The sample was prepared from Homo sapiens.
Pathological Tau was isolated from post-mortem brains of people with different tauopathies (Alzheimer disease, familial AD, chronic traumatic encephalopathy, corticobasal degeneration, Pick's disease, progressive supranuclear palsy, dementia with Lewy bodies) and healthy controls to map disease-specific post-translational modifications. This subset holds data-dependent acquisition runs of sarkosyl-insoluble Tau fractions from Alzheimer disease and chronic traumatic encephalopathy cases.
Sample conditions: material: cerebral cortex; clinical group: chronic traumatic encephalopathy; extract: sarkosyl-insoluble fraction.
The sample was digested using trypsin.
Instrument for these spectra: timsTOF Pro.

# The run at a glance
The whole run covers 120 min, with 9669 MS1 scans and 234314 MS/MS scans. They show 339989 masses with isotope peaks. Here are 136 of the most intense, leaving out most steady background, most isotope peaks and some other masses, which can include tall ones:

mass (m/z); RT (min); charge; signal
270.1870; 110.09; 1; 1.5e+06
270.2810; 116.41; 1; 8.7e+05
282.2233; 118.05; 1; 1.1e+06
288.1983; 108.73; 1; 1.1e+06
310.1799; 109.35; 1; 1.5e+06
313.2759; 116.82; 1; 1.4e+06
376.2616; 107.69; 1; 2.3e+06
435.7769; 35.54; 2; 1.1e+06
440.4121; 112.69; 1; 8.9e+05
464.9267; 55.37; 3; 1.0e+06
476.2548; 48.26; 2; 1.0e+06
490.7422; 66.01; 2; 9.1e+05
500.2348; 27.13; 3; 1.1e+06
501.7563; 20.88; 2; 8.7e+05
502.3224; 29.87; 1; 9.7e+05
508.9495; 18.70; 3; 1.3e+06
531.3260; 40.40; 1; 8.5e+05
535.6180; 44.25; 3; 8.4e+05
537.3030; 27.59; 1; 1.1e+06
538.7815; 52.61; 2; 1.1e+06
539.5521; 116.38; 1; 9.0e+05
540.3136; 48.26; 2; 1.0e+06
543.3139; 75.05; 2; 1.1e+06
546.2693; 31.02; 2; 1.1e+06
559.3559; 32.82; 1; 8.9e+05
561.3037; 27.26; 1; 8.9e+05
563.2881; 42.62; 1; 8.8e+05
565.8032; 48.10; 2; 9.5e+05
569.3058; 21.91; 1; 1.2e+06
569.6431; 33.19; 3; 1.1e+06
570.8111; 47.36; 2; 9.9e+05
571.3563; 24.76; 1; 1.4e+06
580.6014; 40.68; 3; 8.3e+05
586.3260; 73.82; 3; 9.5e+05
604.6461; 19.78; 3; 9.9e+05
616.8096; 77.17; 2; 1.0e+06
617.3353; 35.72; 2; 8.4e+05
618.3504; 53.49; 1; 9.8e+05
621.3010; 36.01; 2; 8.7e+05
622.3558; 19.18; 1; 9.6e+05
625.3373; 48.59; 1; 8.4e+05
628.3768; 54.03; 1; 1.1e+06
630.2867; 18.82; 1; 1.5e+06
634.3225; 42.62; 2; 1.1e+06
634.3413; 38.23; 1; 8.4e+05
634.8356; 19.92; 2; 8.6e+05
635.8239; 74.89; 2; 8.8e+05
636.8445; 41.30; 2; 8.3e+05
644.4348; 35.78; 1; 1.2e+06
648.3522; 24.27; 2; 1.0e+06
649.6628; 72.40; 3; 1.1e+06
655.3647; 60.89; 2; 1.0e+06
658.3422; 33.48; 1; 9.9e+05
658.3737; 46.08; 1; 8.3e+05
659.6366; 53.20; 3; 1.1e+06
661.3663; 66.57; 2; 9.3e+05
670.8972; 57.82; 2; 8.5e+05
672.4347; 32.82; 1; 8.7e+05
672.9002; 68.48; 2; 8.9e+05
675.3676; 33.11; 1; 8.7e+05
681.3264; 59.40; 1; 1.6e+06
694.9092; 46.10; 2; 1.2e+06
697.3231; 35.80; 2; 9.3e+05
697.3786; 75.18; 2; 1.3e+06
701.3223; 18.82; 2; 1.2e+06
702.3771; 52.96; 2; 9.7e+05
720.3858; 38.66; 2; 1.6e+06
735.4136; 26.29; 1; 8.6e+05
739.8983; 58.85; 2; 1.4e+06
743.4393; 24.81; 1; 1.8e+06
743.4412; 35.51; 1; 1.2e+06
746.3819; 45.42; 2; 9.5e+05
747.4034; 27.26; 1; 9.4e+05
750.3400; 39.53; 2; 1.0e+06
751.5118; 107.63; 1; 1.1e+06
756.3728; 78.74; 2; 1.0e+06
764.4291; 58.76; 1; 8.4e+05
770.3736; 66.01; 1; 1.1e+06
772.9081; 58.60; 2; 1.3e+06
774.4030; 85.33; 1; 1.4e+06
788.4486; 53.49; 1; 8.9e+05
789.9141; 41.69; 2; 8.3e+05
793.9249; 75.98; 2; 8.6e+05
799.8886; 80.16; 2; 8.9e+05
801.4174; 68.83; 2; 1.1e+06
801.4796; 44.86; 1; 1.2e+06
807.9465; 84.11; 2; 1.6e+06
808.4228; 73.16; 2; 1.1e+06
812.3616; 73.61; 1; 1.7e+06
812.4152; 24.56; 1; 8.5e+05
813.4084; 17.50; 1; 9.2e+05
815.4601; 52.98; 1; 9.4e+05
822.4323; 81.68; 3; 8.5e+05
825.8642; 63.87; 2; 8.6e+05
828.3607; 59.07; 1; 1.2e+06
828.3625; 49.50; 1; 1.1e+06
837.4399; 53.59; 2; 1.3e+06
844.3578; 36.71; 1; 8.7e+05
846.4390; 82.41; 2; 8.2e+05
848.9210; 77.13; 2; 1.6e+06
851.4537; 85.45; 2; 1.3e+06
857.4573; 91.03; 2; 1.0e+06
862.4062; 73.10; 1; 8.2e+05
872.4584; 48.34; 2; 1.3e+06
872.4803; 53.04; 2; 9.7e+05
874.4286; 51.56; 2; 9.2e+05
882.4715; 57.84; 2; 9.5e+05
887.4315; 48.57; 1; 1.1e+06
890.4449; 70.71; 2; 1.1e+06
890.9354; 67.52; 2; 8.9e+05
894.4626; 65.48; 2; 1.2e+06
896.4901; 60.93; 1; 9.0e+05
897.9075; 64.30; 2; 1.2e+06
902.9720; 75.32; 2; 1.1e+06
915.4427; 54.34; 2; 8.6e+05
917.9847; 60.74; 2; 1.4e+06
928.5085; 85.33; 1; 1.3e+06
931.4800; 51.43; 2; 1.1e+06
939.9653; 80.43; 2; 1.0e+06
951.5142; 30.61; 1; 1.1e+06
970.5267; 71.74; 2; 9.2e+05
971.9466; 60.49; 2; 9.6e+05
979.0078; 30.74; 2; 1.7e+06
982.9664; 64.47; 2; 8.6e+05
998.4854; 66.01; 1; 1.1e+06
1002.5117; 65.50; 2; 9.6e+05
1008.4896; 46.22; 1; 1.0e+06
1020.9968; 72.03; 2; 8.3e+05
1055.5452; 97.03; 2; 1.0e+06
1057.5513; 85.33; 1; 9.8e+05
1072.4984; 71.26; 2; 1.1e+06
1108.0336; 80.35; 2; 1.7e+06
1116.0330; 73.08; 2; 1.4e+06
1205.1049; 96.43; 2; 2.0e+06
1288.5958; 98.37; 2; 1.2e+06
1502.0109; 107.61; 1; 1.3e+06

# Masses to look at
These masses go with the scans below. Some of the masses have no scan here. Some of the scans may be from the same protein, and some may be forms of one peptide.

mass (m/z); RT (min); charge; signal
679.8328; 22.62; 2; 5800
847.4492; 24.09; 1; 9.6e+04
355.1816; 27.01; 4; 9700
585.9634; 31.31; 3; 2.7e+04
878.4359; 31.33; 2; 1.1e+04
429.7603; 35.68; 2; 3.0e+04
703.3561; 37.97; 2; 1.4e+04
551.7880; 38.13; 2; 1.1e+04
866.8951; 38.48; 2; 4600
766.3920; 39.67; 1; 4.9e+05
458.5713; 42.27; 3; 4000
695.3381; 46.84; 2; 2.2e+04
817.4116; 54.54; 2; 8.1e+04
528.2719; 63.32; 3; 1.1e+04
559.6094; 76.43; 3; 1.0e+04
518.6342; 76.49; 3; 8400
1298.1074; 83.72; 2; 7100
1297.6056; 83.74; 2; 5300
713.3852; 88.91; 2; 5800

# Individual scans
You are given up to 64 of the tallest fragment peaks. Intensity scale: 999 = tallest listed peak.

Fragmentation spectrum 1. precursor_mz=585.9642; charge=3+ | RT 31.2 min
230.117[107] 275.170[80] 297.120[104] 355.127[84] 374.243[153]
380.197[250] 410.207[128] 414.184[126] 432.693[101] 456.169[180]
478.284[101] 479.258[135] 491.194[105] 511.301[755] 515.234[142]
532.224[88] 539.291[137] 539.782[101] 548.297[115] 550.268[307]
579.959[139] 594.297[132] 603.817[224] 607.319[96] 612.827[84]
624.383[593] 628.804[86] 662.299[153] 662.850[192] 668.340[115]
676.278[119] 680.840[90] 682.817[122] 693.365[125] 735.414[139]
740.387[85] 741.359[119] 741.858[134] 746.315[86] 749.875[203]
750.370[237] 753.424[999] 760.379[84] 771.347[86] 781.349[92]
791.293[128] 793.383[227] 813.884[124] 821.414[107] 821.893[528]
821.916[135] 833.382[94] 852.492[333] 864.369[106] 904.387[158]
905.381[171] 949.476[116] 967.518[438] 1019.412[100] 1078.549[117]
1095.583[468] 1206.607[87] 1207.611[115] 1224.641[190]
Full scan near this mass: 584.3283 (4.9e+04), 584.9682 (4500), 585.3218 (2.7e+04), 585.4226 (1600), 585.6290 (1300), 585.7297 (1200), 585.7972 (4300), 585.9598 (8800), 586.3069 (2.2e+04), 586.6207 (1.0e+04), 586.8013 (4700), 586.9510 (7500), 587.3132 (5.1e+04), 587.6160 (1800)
What it could be:
- IGSC[Propionamide]TQQDVELHVQK [very high]
Annotation:
| m/z | ion |
|---|---|
| 275.170 | y2 |
| 374.243 | y3 |
| 380.197 | int ELH |
| 414.184 | b4-18 |
| 491.194 | int SC[Propionamide]TQ |
| 511.301 | y4 |
| 515.234 | b5-18 |
| 532.224 | int C[Propionamide]TQQ |
| 539.291 | y9-18^2+ |
| 539.782 | y9-17^2+ |
| 548.297 | y9^2+ |
| 579.959 | prec-18^3+ |
| 603.817 | y10-17^2+ |
| 624.383 | y5 |
| 662.850 | y11^2+ |
| 682.817 | b12-18^2+ |
| 735.414 | y6-18 |
| 741.359 | b13^2+ |
| 741.858 | b13^2+ isotope |
| 749.875 | y12^2+ |
| 750.370 | y12^2+ isotope |
| 753.424 | y6 |
| 771.347 | b7-18 |
| 793.383 | y13^2+ |
| 821.893 | y14^2+ |
| 852.492 | y7 |
| 904.387 | b8 |
| 967.518 | y8 |
| 1078.549 | y9-17 |
| 1095.583 | y9 |
| 1206.607 | y10-17 |
| 1207.611 | y10-17 isotope |

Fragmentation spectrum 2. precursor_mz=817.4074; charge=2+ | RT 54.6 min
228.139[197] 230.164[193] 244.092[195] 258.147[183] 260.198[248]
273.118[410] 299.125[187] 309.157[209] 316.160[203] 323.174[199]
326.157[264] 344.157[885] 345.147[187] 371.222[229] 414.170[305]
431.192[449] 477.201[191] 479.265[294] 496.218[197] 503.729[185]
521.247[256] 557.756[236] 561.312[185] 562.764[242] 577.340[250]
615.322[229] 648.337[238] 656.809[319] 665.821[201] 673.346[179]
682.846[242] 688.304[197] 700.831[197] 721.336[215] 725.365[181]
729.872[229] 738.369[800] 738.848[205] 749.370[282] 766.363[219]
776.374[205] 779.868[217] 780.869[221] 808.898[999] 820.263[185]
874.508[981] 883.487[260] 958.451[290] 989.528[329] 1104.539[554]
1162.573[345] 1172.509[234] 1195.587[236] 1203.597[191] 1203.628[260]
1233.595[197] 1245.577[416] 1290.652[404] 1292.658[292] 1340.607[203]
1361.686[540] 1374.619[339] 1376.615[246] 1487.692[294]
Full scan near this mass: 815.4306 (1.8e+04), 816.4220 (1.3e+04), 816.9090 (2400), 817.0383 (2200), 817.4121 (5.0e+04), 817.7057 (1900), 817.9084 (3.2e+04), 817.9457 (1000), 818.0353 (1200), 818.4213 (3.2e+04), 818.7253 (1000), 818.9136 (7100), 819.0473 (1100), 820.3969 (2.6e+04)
What it could be:
- SANASVDDSRLEELK [very high]
Annotation:
| m/z | ion |
|---|---|
| 258.147 | int ASV |
| 260.198 | y2 |
| 273.118 | b3 |
| 316.160 | a4 |
| 344.157 | b4 |
| 371.222 | y3-18 |
| 414.170 | b5-17 |
| 431.192 | b5 |
| 738.369 | y13^2+ |
| 808.898 | prec-17^2+ |
| 874.508 | y7 |
| 989.528 | y8 |
| 1104.539 | y9 |
| 1203.628 | y10 |
| 1245.577 | b12 |
| 1290.652 | y11 |
| 1361.686 | y12 |
| 1374.619 | b13 |
| 1487.692 | b14 |

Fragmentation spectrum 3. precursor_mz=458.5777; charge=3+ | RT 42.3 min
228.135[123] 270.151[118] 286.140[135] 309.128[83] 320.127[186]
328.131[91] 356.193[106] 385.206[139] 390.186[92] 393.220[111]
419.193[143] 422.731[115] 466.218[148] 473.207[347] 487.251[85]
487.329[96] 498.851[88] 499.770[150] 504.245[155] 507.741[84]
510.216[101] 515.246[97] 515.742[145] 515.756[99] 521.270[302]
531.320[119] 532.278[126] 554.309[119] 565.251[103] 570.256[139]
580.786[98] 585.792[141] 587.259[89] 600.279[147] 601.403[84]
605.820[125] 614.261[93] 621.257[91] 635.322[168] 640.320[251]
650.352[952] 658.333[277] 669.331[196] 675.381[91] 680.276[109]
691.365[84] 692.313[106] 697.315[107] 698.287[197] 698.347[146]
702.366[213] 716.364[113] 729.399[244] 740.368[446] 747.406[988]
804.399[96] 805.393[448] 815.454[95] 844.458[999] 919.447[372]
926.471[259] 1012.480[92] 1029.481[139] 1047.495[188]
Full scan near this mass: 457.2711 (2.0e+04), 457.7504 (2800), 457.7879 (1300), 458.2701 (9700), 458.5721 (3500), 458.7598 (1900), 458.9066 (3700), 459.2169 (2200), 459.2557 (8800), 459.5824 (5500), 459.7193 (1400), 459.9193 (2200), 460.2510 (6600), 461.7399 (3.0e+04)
What it could be:
- VNIQNFHTSWK [high]
Annotation:
| m/z | ion |
|---|---|
| 356.193 | int NIQ |
| 504.245 | y4-17 |
| 515.246 | y8-18^2+ |
| 515.742 | y8-17^2+ |
| 521.270 | y4 |
| 580.786 | y9^2+ |
| 640.320 | y5-18 |
| 658.333 | y5 |
| 698.347 | b6-18 |
| 716.364 | b6 |
| 805.393 | y6 |
| 919.447 | y7 |
| 1029.481 | y8-18 |
| 1047.495 | y8 |

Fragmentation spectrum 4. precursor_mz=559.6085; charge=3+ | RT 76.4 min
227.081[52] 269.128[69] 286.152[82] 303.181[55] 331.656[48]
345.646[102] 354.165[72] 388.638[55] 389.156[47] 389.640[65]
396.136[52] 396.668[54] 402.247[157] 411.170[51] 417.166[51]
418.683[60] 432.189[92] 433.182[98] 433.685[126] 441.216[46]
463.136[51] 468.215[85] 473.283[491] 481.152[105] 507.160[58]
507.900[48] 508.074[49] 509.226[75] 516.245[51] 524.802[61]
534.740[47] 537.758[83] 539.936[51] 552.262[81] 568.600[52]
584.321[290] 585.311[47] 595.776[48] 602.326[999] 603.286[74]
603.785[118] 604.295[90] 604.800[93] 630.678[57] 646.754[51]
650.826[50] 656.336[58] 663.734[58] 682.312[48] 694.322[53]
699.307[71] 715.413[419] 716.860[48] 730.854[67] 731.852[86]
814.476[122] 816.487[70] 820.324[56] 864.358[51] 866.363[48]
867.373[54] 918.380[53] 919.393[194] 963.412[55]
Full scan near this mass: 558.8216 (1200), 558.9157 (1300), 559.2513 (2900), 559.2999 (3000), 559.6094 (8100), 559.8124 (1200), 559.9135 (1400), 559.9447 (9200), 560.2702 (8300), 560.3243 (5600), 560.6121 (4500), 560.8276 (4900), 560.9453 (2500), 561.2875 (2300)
What it could be:
- LAGTQPLEVLEAVQR, carrying an iron(III) ion in place of three protons (+52.911 Da) at an undetermined site [high]
Annotation:
| m/z | ion |
|---|---|
| 286.152 | y2-17 |
| 303.181 | y2 |
| 402.247 | y3 |
| 473.283 | y4 |
| 584.321 | y5-18 |
| 602.326 | y5 |
| 603.785 | y10^2+ |
| 715.413 | y6 |
| 814.476 | y7 |

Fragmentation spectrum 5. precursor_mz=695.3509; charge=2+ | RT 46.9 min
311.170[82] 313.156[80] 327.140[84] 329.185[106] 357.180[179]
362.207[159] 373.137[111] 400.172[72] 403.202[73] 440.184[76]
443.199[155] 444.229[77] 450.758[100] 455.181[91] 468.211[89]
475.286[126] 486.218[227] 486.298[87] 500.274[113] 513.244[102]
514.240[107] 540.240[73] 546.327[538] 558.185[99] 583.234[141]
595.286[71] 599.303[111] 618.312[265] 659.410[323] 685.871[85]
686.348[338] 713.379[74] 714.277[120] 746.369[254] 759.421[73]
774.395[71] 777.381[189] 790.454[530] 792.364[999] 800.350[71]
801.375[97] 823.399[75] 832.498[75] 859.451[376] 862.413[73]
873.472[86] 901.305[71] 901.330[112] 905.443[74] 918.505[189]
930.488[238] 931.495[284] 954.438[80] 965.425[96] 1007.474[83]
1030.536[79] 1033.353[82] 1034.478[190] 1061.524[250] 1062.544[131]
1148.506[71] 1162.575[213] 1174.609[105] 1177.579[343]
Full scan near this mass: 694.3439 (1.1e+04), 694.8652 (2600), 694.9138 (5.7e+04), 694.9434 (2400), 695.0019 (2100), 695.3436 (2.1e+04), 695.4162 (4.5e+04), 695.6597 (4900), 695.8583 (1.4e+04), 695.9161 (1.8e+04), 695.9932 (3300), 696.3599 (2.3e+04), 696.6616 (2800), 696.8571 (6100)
What it could be:
- QSIMAIQNEVEK [very high]
Annotation:
| m/z | ion |
|---|---|
| 311.170 | b3-18 |
| 329.185 | b3 |
| 403.202 | int SIMA |
| 443.199 | b4-17 |
| 444.229 | int MAIQ |
| 513.244 | b5-18 |
| 514.240 | b5-17 |
| 618.312 | y5 |
| 686.348 | prec-18^2+ |
| 746.369 | y6 |
| 859.451 | y7 |
| 930.488 | y8 |
| 1061.524 | y9 |
| 1174.609 | y10 |
Likely also present: EVDEQMLAIQSK (2+, m/z 695.85): y4 475.286, y5 546.327, y6 659.410, y8 918.505, y10 1162.575

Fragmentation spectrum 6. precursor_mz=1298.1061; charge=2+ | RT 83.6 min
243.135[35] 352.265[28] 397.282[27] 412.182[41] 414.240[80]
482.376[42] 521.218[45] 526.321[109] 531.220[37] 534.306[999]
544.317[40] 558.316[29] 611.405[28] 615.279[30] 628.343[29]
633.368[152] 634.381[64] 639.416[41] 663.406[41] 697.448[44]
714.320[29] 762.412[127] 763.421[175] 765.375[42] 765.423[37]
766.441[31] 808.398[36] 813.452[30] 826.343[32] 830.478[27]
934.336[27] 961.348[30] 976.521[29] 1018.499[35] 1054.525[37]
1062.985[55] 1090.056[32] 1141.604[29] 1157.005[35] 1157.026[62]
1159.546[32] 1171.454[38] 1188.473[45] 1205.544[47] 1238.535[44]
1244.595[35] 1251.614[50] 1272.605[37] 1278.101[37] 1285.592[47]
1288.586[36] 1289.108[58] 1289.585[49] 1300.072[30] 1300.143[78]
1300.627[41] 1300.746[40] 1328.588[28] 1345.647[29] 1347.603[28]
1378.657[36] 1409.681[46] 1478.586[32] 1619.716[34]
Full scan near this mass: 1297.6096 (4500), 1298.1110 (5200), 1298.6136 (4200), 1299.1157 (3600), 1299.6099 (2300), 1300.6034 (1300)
What it could be:
- ALVLELC[Propionamide]C[Propionamide]N[Deamidated]DESGEDVEVPYVR [moderate]
- ALVLELC[Propionamide]C[Propionamide]NDESGEDVEVPYVR with an M+1 precursor [very low]
A deamidated peptide is hard to tell from a heavier isotope of the unmodified one.
Annotation for the first candidate:
| m/z | ion |
|---|---|
| 243.135 | int LE |
| 397.282 | b4 |
| 526.321 | b5 |
| 534.306 | y4 |
| 633.368 | y5 |
| 639.416 | b6 |
| 762.412 | y6 |
| 813.452 | b7 |
| 976.521 | y8 |
| 1289.108 | prec-18^2+ |
| 1289.585 | prec-17^2+ |
| 1328.588 | b11-18 |
| 1378.657 | y12 |
| 1619.716 | b14 |

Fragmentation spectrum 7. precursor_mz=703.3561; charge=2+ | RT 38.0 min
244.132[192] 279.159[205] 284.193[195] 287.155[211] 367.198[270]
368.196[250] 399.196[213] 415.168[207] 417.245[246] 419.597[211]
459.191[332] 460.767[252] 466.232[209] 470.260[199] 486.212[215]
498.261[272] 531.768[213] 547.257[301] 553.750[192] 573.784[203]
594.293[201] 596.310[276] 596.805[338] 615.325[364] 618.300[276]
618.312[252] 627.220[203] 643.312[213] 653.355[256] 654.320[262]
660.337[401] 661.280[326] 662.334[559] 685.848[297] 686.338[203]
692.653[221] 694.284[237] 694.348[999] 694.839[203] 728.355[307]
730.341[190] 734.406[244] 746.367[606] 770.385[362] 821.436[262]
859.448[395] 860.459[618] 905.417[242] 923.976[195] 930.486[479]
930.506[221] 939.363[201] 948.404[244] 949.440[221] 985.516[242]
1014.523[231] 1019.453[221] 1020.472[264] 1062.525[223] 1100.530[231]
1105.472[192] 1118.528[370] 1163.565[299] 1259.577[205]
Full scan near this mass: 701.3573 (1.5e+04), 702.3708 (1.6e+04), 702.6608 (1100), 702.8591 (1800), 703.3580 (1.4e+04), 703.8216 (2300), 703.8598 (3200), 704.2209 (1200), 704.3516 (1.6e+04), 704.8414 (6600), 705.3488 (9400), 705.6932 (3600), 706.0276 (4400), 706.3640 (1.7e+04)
Relative to scan 5, this peptide measures about 16.01 Da heavier. Recurring here: scan 5's y5, y6, y7 and y8.
What it could be:
- QSIM[Oxidation]AIQNEVEK [high]
Annotation:
| m/z | ion |
|---|---|
| 459.191 | b4-17 |
| 547.257 | b5 |
| 618.312 | y5 |
| 643.312 | b6-17 |
| 660.337 | b6 |
| 694.348 | prec-18^2+ |
| 694.839 | prec-17^2+ |
| 728.355 | y6-18 |
| 746.367 | y6 |
| 770.385 | b7-18 |
| 859.448 | y7 |
| 930.486 | y8 |
| 1259.577 | b11 |
Likely also present: ELTLQAM[Oxidation]ADGVNK (2+, m/z 703.36): y4 417.245, y9 949.440, y10 1062.525, y11 1163.565

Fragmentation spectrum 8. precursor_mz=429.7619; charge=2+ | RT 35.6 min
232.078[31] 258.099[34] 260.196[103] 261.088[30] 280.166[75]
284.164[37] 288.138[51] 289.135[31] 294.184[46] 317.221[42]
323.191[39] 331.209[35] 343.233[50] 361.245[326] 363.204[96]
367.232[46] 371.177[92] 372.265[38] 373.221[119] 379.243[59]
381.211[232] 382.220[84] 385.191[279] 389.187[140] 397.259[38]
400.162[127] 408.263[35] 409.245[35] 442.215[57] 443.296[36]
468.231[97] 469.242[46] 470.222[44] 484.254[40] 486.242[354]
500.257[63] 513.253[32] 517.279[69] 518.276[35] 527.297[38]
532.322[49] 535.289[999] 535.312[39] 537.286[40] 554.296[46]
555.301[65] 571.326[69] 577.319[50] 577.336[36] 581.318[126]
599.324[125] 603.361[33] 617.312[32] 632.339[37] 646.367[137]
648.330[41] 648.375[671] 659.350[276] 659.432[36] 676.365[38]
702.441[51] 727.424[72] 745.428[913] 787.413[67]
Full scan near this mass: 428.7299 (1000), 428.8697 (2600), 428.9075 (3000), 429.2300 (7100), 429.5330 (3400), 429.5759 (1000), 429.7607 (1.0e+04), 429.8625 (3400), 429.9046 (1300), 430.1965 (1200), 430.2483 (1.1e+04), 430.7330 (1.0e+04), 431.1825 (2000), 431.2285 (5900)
What it could be:
- IPIC[Propionamide]TLK [very high]
Annotation:
| m/z | ion |
|---|---|
| 260.196 | y2 |
| 288.138 | int IC[Propionamide] |
| 343.233 | y3-18 |
| 361.245 | y3 |
| 371.177 | int IC[Propionamide]T-18 |
| 373.221 | y6^2+ |
| 385.191 | int PIC[Propionamide] |
| 389.187 | int IC[Propionamide]T |
| 517.279 | y4-18 |
| 535.289 | y4 |
| 571.326 | a5 |
| 581.318 | b5-18 |
| 599.324 | b5 |
| 648.375 | y5 |
| 727.424 | y6-18 |
| 745.428 | y6 |

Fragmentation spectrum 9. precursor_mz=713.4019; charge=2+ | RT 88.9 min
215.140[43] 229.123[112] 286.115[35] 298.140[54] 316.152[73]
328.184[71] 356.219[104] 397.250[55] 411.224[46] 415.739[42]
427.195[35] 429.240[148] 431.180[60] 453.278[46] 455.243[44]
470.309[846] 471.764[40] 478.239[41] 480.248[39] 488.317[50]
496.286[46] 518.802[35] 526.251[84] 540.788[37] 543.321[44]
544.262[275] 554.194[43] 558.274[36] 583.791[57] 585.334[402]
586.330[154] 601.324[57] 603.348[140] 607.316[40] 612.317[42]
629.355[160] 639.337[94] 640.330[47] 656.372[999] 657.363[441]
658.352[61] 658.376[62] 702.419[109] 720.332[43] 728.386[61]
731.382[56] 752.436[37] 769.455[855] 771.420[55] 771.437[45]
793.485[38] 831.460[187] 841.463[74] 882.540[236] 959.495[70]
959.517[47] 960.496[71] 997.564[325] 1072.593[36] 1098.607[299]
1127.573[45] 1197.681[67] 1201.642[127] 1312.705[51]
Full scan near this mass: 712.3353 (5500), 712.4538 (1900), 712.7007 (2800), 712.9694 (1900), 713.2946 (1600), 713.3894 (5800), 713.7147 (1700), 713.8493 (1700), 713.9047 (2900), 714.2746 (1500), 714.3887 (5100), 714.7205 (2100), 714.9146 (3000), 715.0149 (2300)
What it could be:
- LDVTDLLADPVVR [very high]
Annotation:
| m/z | ion |
|---|---|
| 298.140 | int DVT-18 |
| 316.152 | int DVT |
| 328.184 | b3 |
| 411.224 | b4-18 |
| 429.240 | b4 |
| 431.180 | int DVTD |
| 453.278 | y4-17 |
| 470.309 | y4 |
| 526.251 | b5-18 |
| 544.262 | b5 |
| 585.334 | y5 |
| 639.337 | b6-18 |
| 656.372 | y6 |
| 752.436 | y7-17 |
| 769.455 | y7 |
| 841.463 | b8 |
| 882.540 | y8 |
| 997.564 | y9 |
| 1098.607 | y10 |
| 1197.681 | y11 |
| 1312.705 | y12 |

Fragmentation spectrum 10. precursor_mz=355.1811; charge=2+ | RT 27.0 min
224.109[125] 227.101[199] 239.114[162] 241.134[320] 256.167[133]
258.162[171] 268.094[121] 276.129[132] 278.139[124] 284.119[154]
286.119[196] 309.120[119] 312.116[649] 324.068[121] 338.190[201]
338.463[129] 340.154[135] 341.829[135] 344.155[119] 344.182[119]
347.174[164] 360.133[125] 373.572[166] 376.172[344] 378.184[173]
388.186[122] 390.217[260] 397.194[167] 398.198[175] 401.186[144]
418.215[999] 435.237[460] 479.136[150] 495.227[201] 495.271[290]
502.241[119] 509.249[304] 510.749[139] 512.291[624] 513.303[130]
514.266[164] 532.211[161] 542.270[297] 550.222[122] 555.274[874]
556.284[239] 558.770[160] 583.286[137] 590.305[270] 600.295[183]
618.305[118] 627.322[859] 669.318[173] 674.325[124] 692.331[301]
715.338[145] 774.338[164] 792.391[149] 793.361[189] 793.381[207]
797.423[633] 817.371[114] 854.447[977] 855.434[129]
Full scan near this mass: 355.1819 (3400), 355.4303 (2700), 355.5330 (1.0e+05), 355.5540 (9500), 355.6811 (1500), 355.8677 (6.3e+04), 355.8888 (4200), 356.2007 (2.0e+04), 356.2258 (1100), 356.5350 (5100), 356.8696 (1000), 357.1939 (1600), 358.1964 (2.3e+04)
What it could be: no confident match

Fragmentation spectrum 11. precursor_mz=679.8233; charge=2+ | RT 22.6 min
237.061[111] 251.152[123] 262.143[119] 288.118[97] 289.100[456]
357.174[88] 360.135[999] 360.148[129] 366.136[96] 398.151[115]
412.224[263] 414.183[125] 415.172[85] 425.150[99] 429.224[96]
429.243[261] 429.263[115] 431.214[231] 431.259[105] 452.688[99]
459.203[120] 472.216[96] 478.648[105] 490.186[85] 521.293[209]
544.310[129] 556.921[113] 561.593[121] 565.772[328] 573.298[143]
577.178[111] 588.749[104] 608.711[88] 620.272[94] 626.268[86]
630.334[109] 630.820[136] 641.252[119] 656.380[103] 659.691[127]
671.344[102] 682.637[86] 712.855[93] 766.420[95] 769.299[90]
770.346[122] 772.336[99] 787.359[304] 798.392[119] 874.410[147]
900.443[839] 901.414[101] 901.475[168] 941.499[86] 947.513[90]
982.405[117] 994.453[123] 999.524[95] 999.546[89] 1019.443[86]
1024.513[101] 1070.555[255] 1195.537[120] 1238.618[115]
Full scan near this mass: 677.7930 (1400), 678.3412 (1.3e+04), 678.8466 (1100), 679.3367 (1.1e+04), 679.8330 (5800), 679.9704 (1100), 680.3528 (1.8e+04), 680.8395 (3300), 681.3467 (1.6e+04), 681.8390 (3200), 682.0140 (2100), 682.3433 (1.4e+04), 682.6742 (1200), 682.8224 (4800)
What it could be:
- C[Propionamide]NAVINEDPNAK [high]
Annotation:
| m/z | ion |
|---|---|
| 289.100 | b2 |
| 360.135 | b3 |
| 412.224 | y4-17 |
| 429.243 | y4 |
| 459.203 | b4 |
| 770.346 | y7-17 |
| 787.359 | y7 |
| 900.443 | y8 |
| 999.524 | y9 |
| 1070.555 | y10 |

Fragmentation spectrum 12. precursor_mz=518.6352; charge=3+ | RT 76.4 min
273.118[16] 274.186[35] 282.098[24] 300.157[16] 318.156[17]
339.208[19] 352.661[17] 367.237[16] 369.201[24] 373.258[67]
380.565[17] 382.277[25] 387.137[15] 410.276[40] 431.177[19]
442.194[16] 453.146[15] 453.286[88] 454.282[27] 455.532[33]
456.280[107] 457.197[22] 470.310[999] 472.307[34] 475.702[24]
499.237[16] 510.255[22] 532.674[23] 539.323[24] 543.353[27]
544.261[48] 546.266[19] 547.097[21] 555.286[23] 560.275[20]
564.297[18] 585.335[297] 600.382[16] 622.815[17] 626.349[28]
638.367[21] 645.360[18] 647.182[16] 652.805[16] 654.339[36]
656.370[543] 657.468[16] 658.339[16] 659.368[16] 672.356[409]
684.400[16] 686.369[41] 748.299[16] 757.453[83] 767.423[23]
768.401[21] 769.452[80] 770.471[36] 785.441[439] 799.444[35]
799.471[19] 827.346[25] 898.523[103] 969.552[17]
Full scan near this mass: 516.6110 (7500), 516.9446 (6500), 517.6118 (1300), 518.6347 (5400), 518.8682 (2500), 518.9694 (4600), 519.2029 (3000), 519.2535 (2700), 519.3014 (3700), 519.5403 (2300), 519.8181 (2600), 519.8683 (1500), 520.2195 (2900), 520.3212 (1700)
Relative to scan 9, the neutral mass is about 128.09 Da heavier. The peaks in common include scan 9's y4, y5, y6 and y7. Shifted by that mass: scan 9's b3 to 456.280 (b4 here), b5 to 672.356 (b6 here), b8 to 969.552 (b9 here).
What it could be:
- KLDVTDLLADPVVR [very high]
Annotation:
| m/z | ion |
|---|---|
| 274.186 | y2 |
| 300.157 | int LAD |
| 373.258 | y3 |
| 431.177 | int DVTD |
| 453.286 | y4-17 |
| 456.280 | b4 |
| 470.310 | y4 |
| 539.323 | b5-18 |
| 585.335 | y5 |
| 638.367 | y6-18 |
| 654.339 | b6-18 |
| 656.370 | y6 |
| 672.356 | b6 |
| 767.423 | b7-18 |
| 768.401 | b7-17 |
| 769.452 | y7 |
| 785.441 | b7 |
| 898.523 | b8 |
| 969.552 | b9 |

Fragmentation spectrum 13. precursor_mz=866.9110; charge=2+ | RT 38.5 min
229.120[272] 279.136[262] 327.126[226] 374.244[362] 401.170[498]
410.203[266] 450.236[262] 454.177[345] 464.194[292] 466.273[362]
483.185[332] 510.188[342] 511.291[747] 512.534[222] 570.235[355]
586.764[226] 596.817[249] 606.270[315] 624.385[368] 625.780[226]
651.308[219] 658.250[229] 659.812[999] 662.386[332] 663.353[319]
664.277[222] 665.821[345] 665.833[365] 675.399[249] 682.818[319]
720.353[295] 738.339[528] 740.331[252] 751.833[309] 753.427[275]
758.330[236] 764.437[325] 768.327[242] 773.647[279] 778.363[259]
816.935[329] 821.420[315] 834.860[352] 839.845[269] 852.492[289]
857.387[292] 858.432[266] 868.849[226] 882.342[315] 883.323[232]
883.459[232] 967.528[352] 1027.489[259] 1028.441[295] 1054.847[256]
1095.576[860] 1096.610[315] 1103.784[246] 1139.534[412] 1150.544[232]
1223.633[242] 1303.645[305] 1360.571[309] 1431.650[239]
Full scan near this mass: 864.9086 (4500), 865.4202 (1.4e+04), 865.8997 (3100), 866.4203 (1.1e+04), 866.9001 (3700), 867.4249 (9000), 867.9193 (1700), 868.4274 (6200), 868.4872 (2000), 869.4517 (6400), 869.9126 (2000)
Compared with scan 1, the neutral mass is about 23.06 Da lighter. Shared peaks include that scan's y3, y4, y5, y6, y7, y8 and y9. Moved by the same mass, divided by the ion's charge: that scan's y12^2+ to 738.339.
What it could be:
- IGSC[Trioxidation]TQQDVELHVQK [high]
Annotation:
| m/z | ion |
|---|---|
| 374.244 | y3 |
| 510.188 | b5 |
| 511.291 | y4 |
| 624.385 | y5 |
| 738.339 | y12^2+ |
| 753.427 | y6 |
| 852.492 | y7 |
| 967.528 | y8 |
| 1095.576 | y9 |
| 1223.633 | y10 |

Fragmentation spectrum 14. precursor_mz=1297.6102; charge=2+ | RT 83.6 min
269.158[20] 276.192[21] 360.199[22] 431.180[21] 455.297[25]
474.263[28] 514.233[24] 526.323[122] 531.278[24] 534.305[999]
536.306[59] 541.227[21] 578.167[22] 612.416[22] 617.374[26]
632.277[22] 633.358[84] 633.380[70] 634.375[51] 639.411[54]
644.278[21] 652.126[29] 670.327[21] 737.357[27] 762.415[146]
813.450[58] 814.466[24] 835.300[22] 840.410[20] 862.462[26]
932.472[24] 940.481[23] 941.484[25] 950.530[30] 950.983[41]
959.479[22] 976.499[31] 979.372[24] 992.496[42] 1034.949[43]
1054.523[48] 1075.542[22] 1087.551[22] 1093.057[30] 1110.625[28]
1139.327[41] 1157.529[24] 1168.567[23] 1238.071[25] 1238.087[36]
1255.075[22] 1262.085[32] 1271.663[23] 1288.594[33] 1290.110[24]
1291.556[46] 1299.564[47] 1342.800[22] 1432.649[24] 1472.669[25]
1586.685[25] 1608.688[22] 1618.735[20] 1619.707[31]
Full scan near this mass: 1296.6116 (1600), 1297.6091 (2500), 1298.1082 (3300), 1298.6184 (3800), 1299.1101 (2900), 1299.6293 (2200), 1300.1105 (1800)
What it could be:
- ALVLELC[Propionamide]C[Propionamide]NDESGEDVEVPYVR [high]
Annotation:
| m/z | ion |
|---|---|
| 526.323 | b5 |
| 534.305 | y4 |
| 578.167 | int C[Propionamide]C[Propionamide]ND |
| 633.380 | y5 |
| 639.411 | b6 |
| 762.415 | y6 |
| 813.450 | b7 |
| 959.479 | y8-17 |
| 976.499 | y8 |
| 1034.949 | y17^2+ |
| 1087.551 | y9-18 |
| 1262.085 | y21^2+ |
| 1288.594 | prec-18^2+ |
| 1432.649 | b12 |
| 1472.669 | b13-17 |
| 1618.735 | b14 |

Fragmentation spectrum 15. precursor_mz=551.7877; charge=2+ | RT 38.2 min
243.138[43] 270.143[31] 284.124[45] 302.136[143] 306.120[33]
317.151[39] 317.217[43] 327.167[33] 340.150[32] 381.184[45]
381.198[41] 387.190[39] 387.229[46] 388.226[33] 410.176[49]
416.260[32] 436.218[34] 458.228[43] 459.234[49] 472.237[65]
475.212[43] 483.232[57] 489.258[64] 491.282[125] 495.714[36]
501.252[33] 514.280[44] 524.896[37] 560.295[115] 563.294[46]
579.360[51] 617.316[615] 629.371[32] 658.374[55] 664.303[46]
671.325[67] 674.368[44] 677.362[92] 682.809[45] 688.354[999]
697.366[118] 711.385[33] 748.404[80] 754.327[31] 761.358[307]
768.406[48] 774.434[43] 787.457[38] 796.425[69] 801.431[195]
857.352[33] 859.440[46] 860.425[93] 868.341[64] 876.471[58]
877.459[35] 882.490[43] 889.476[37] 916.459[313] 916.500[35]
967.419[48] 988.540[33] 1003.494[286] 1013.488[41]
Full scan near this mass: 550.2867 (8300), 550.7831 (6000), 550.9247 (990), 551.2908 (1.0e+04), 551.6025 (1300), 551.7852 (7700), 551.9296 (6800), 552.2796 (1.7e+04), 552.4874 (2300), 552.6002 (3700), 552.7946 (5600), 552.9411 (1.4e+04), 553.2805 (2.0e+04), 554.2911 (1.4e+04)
What it could be:
- VSDIAGAWQR [very high]
Annotation:
| m/z | ion |
|---|---|
| 284.124 | b3-18 |
| 302.136 | b3 |
| 387.190 | int SDIA |
| 489.258 | y3 |
| 560.295 | y4 |
| 617.316 | y5 |
| 671.325 | y6-17 |
| 688.354 | y6 |
| 801.431 | y7 |
| 916.459 | y8 |
| 1003.494 | y9 |

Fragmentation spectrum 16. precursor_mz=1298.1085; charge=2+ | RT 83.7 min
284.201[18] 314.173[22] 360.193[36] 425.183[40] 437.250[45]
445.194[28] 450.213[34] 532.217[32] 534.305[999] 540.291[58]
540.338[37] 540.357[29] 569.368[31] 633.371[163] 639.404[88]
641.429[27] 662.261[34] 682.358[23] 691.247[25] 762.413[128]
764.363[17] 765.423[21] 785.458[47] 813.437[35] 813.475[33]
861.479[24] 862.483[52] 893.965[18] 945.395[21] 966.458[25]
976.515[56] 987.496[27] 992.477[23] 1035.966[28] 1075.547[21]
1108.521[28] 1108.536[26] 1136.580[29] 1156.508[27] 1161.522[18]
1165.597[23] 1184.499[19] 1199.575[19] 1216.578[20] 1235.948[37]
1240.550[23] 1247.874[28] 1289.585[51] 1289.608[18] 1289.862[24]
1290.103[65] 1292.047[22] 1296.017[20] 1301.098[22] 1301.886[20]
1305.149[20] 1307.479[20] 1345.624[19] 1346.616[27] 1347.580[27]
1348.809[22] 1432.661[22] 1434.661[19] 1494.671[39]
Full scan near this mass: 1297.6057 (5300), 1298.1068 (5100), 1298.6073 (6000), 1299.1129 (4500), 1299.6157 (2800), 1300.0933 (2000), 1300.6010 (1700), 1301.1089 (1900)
What it could be:
- ALVLELC[Propionamide]C[Propionamide]NDESGEDVEVPYVR with an M+1 precursor [very low]
- ALVLELC[Propionamide]C[Propionamide]N[Deamidated]DESGEDVEVPYVR [very low]
A deamidated peptide is hard to tell from a heavier isotope of the unmodified one.
Annotation for the first candidate:
| m/z | ion |
|---|---|
| 284.201 | b3 |
| 360.193 | int VPY |
| 437.250 | y3 |
| 534.305 | y4 |
| 633.371 | y5 |
| 639.404 | b6 |
| 762.413 | y6 |
| 861.479 | y7 |
| 862.483 | y7 isotope |
| 976.515 | y8 |
| 987.496 | b8 |
| 1216.578 | b10 |
| 1345.624 | b11 |
| 1346.616 | b11 isotope |
| 1432.661 | b12 |

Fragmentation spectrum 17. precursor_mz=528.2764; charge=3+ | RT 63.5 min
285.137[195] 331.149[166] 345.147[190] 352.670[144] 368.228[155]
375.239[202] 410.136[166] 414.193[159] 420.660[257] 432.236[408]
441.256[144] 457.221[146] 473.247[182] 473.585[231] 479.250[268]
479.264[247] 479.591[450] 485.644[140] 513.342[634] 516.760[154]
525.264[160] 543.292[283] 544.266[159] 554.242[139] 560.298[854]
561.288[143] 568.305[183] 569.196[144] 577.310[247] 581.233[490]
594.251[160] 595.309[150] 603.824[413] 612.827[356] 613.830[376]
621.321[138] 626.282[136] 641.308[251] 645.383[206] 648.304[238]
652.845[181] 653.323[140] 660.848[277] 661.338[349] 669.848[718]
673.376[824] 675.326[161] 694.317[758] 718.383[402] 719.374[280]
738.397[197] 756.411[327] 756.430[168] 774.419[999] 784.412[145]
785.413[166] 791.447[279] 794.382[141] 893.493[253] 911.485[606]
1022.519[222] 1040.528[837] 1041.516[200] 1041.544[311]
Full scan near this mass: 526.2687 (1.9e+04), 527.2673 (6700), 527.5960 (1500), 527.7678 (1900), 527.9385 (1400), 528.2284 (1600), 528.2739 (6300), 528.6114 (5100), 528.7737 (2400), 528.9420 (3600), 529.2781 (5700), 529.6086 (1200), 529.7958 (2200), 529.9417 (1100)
What it could be:
- FPNAIEHTLQWAR [very high]
Annotation:
| m/z | ion |
|---|---|
| 432.236 | y3 |
| 479.250 | y12^3+ |
| 525.264 | int PNAIE |
| 543.292 | b5 |
| 560.298 | y4 |
| 568.305 | y9-18^2+ |
| 577.310 | y9^2+ |
| 603.824 | y10-18^2+ |
| 612.827 | y10^2+ |
| 660.848 | y11-18^2+ |
| 661.338 | y11-17^2+ |
| 669.848 | y11^2+ |
| 673.376 | y5 |
| 718.383 | y12^2+ |
| 756.411 | y6-18 |
| 774.419 | y6 |
| 911.485 | y7 |
| 1022.519 | y8-18 |
| 1040.528 | y8 |

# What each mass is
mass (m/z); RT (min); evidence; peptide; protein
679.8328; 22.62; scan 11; C[Propionamide]NAVINEDPNAK; KIF1B
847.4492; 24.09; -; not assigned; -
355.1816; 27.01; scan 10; not assigned; -
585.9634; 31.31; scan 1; IGSC[Propionamide]TQQDVELHVQK; DARS1
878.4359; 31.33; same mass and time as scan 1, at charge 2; IGSC[Propionamide]TQQDVELHVQK; DARS1
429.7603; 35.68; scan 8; IPIC[Propionamide]TLK; UBA1
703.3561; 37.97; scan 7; QSIM[Oxidation]AIQNEVEK; ACTN2
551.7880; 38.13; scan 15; VSDIAGAWQR; ACTN2
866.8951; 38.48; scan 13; IGSC[Trioxidation]TQQDVELHVQK; DARS1
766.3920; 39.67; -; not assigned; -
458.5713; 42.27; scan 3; VNIQNFHTSWK; ACTN2
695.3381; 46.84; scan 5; QSIMAIQNEVEK; ACTN2
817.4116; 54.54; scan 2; SANASVDDSRLEELK; UBA1
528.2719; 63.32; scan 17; FPNAIEHTLQWAR; UBA1
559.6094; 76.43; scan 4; LAGTQPLEVLEAVQR, carrying an iron(III) ion in place of three protons (+52.911 Da) at an undetermined site; UBA1
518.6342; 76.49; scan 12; KLDVTDLLADPVVR; SCD5
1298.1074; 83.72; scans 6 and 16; ALVLELC[Propionamide]C[Propionamide]N[Deamidated]DESGEDVEVPYVR (uncertain); UBA1
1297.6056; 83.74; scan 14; ALVLELC[Propionamide]C[Propionamide]NDESGEDVEVPYVR; UBA1
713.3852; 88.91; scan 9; LDVTDLLADPVVR; SCD5

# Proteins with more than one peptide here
- Scans 2, 4, 6, 8, 14 and 17: 5 peptides of Ubiquitin-like modifier-activating enzyme 1 (UBA1, P22314). These scans cover residues 629-635, 637-649, 679-693, 816-830 and 1033-1054 of its 1058 residues. Scan 16 may belong here too.
- Scans 3, 5, 7 and 15: 3 peptides of Alpha-actinin-2 (ACTN2, P35609). These scans cover residues 171-181, 368-377 and 573-584 of its 894 residues.
- Scans 9 and 12: 2 peptides of Stearoyl-CoA desaturase 5 (SCD5, Q86SK9). These scans cover residues 173-186 of its 330 residues.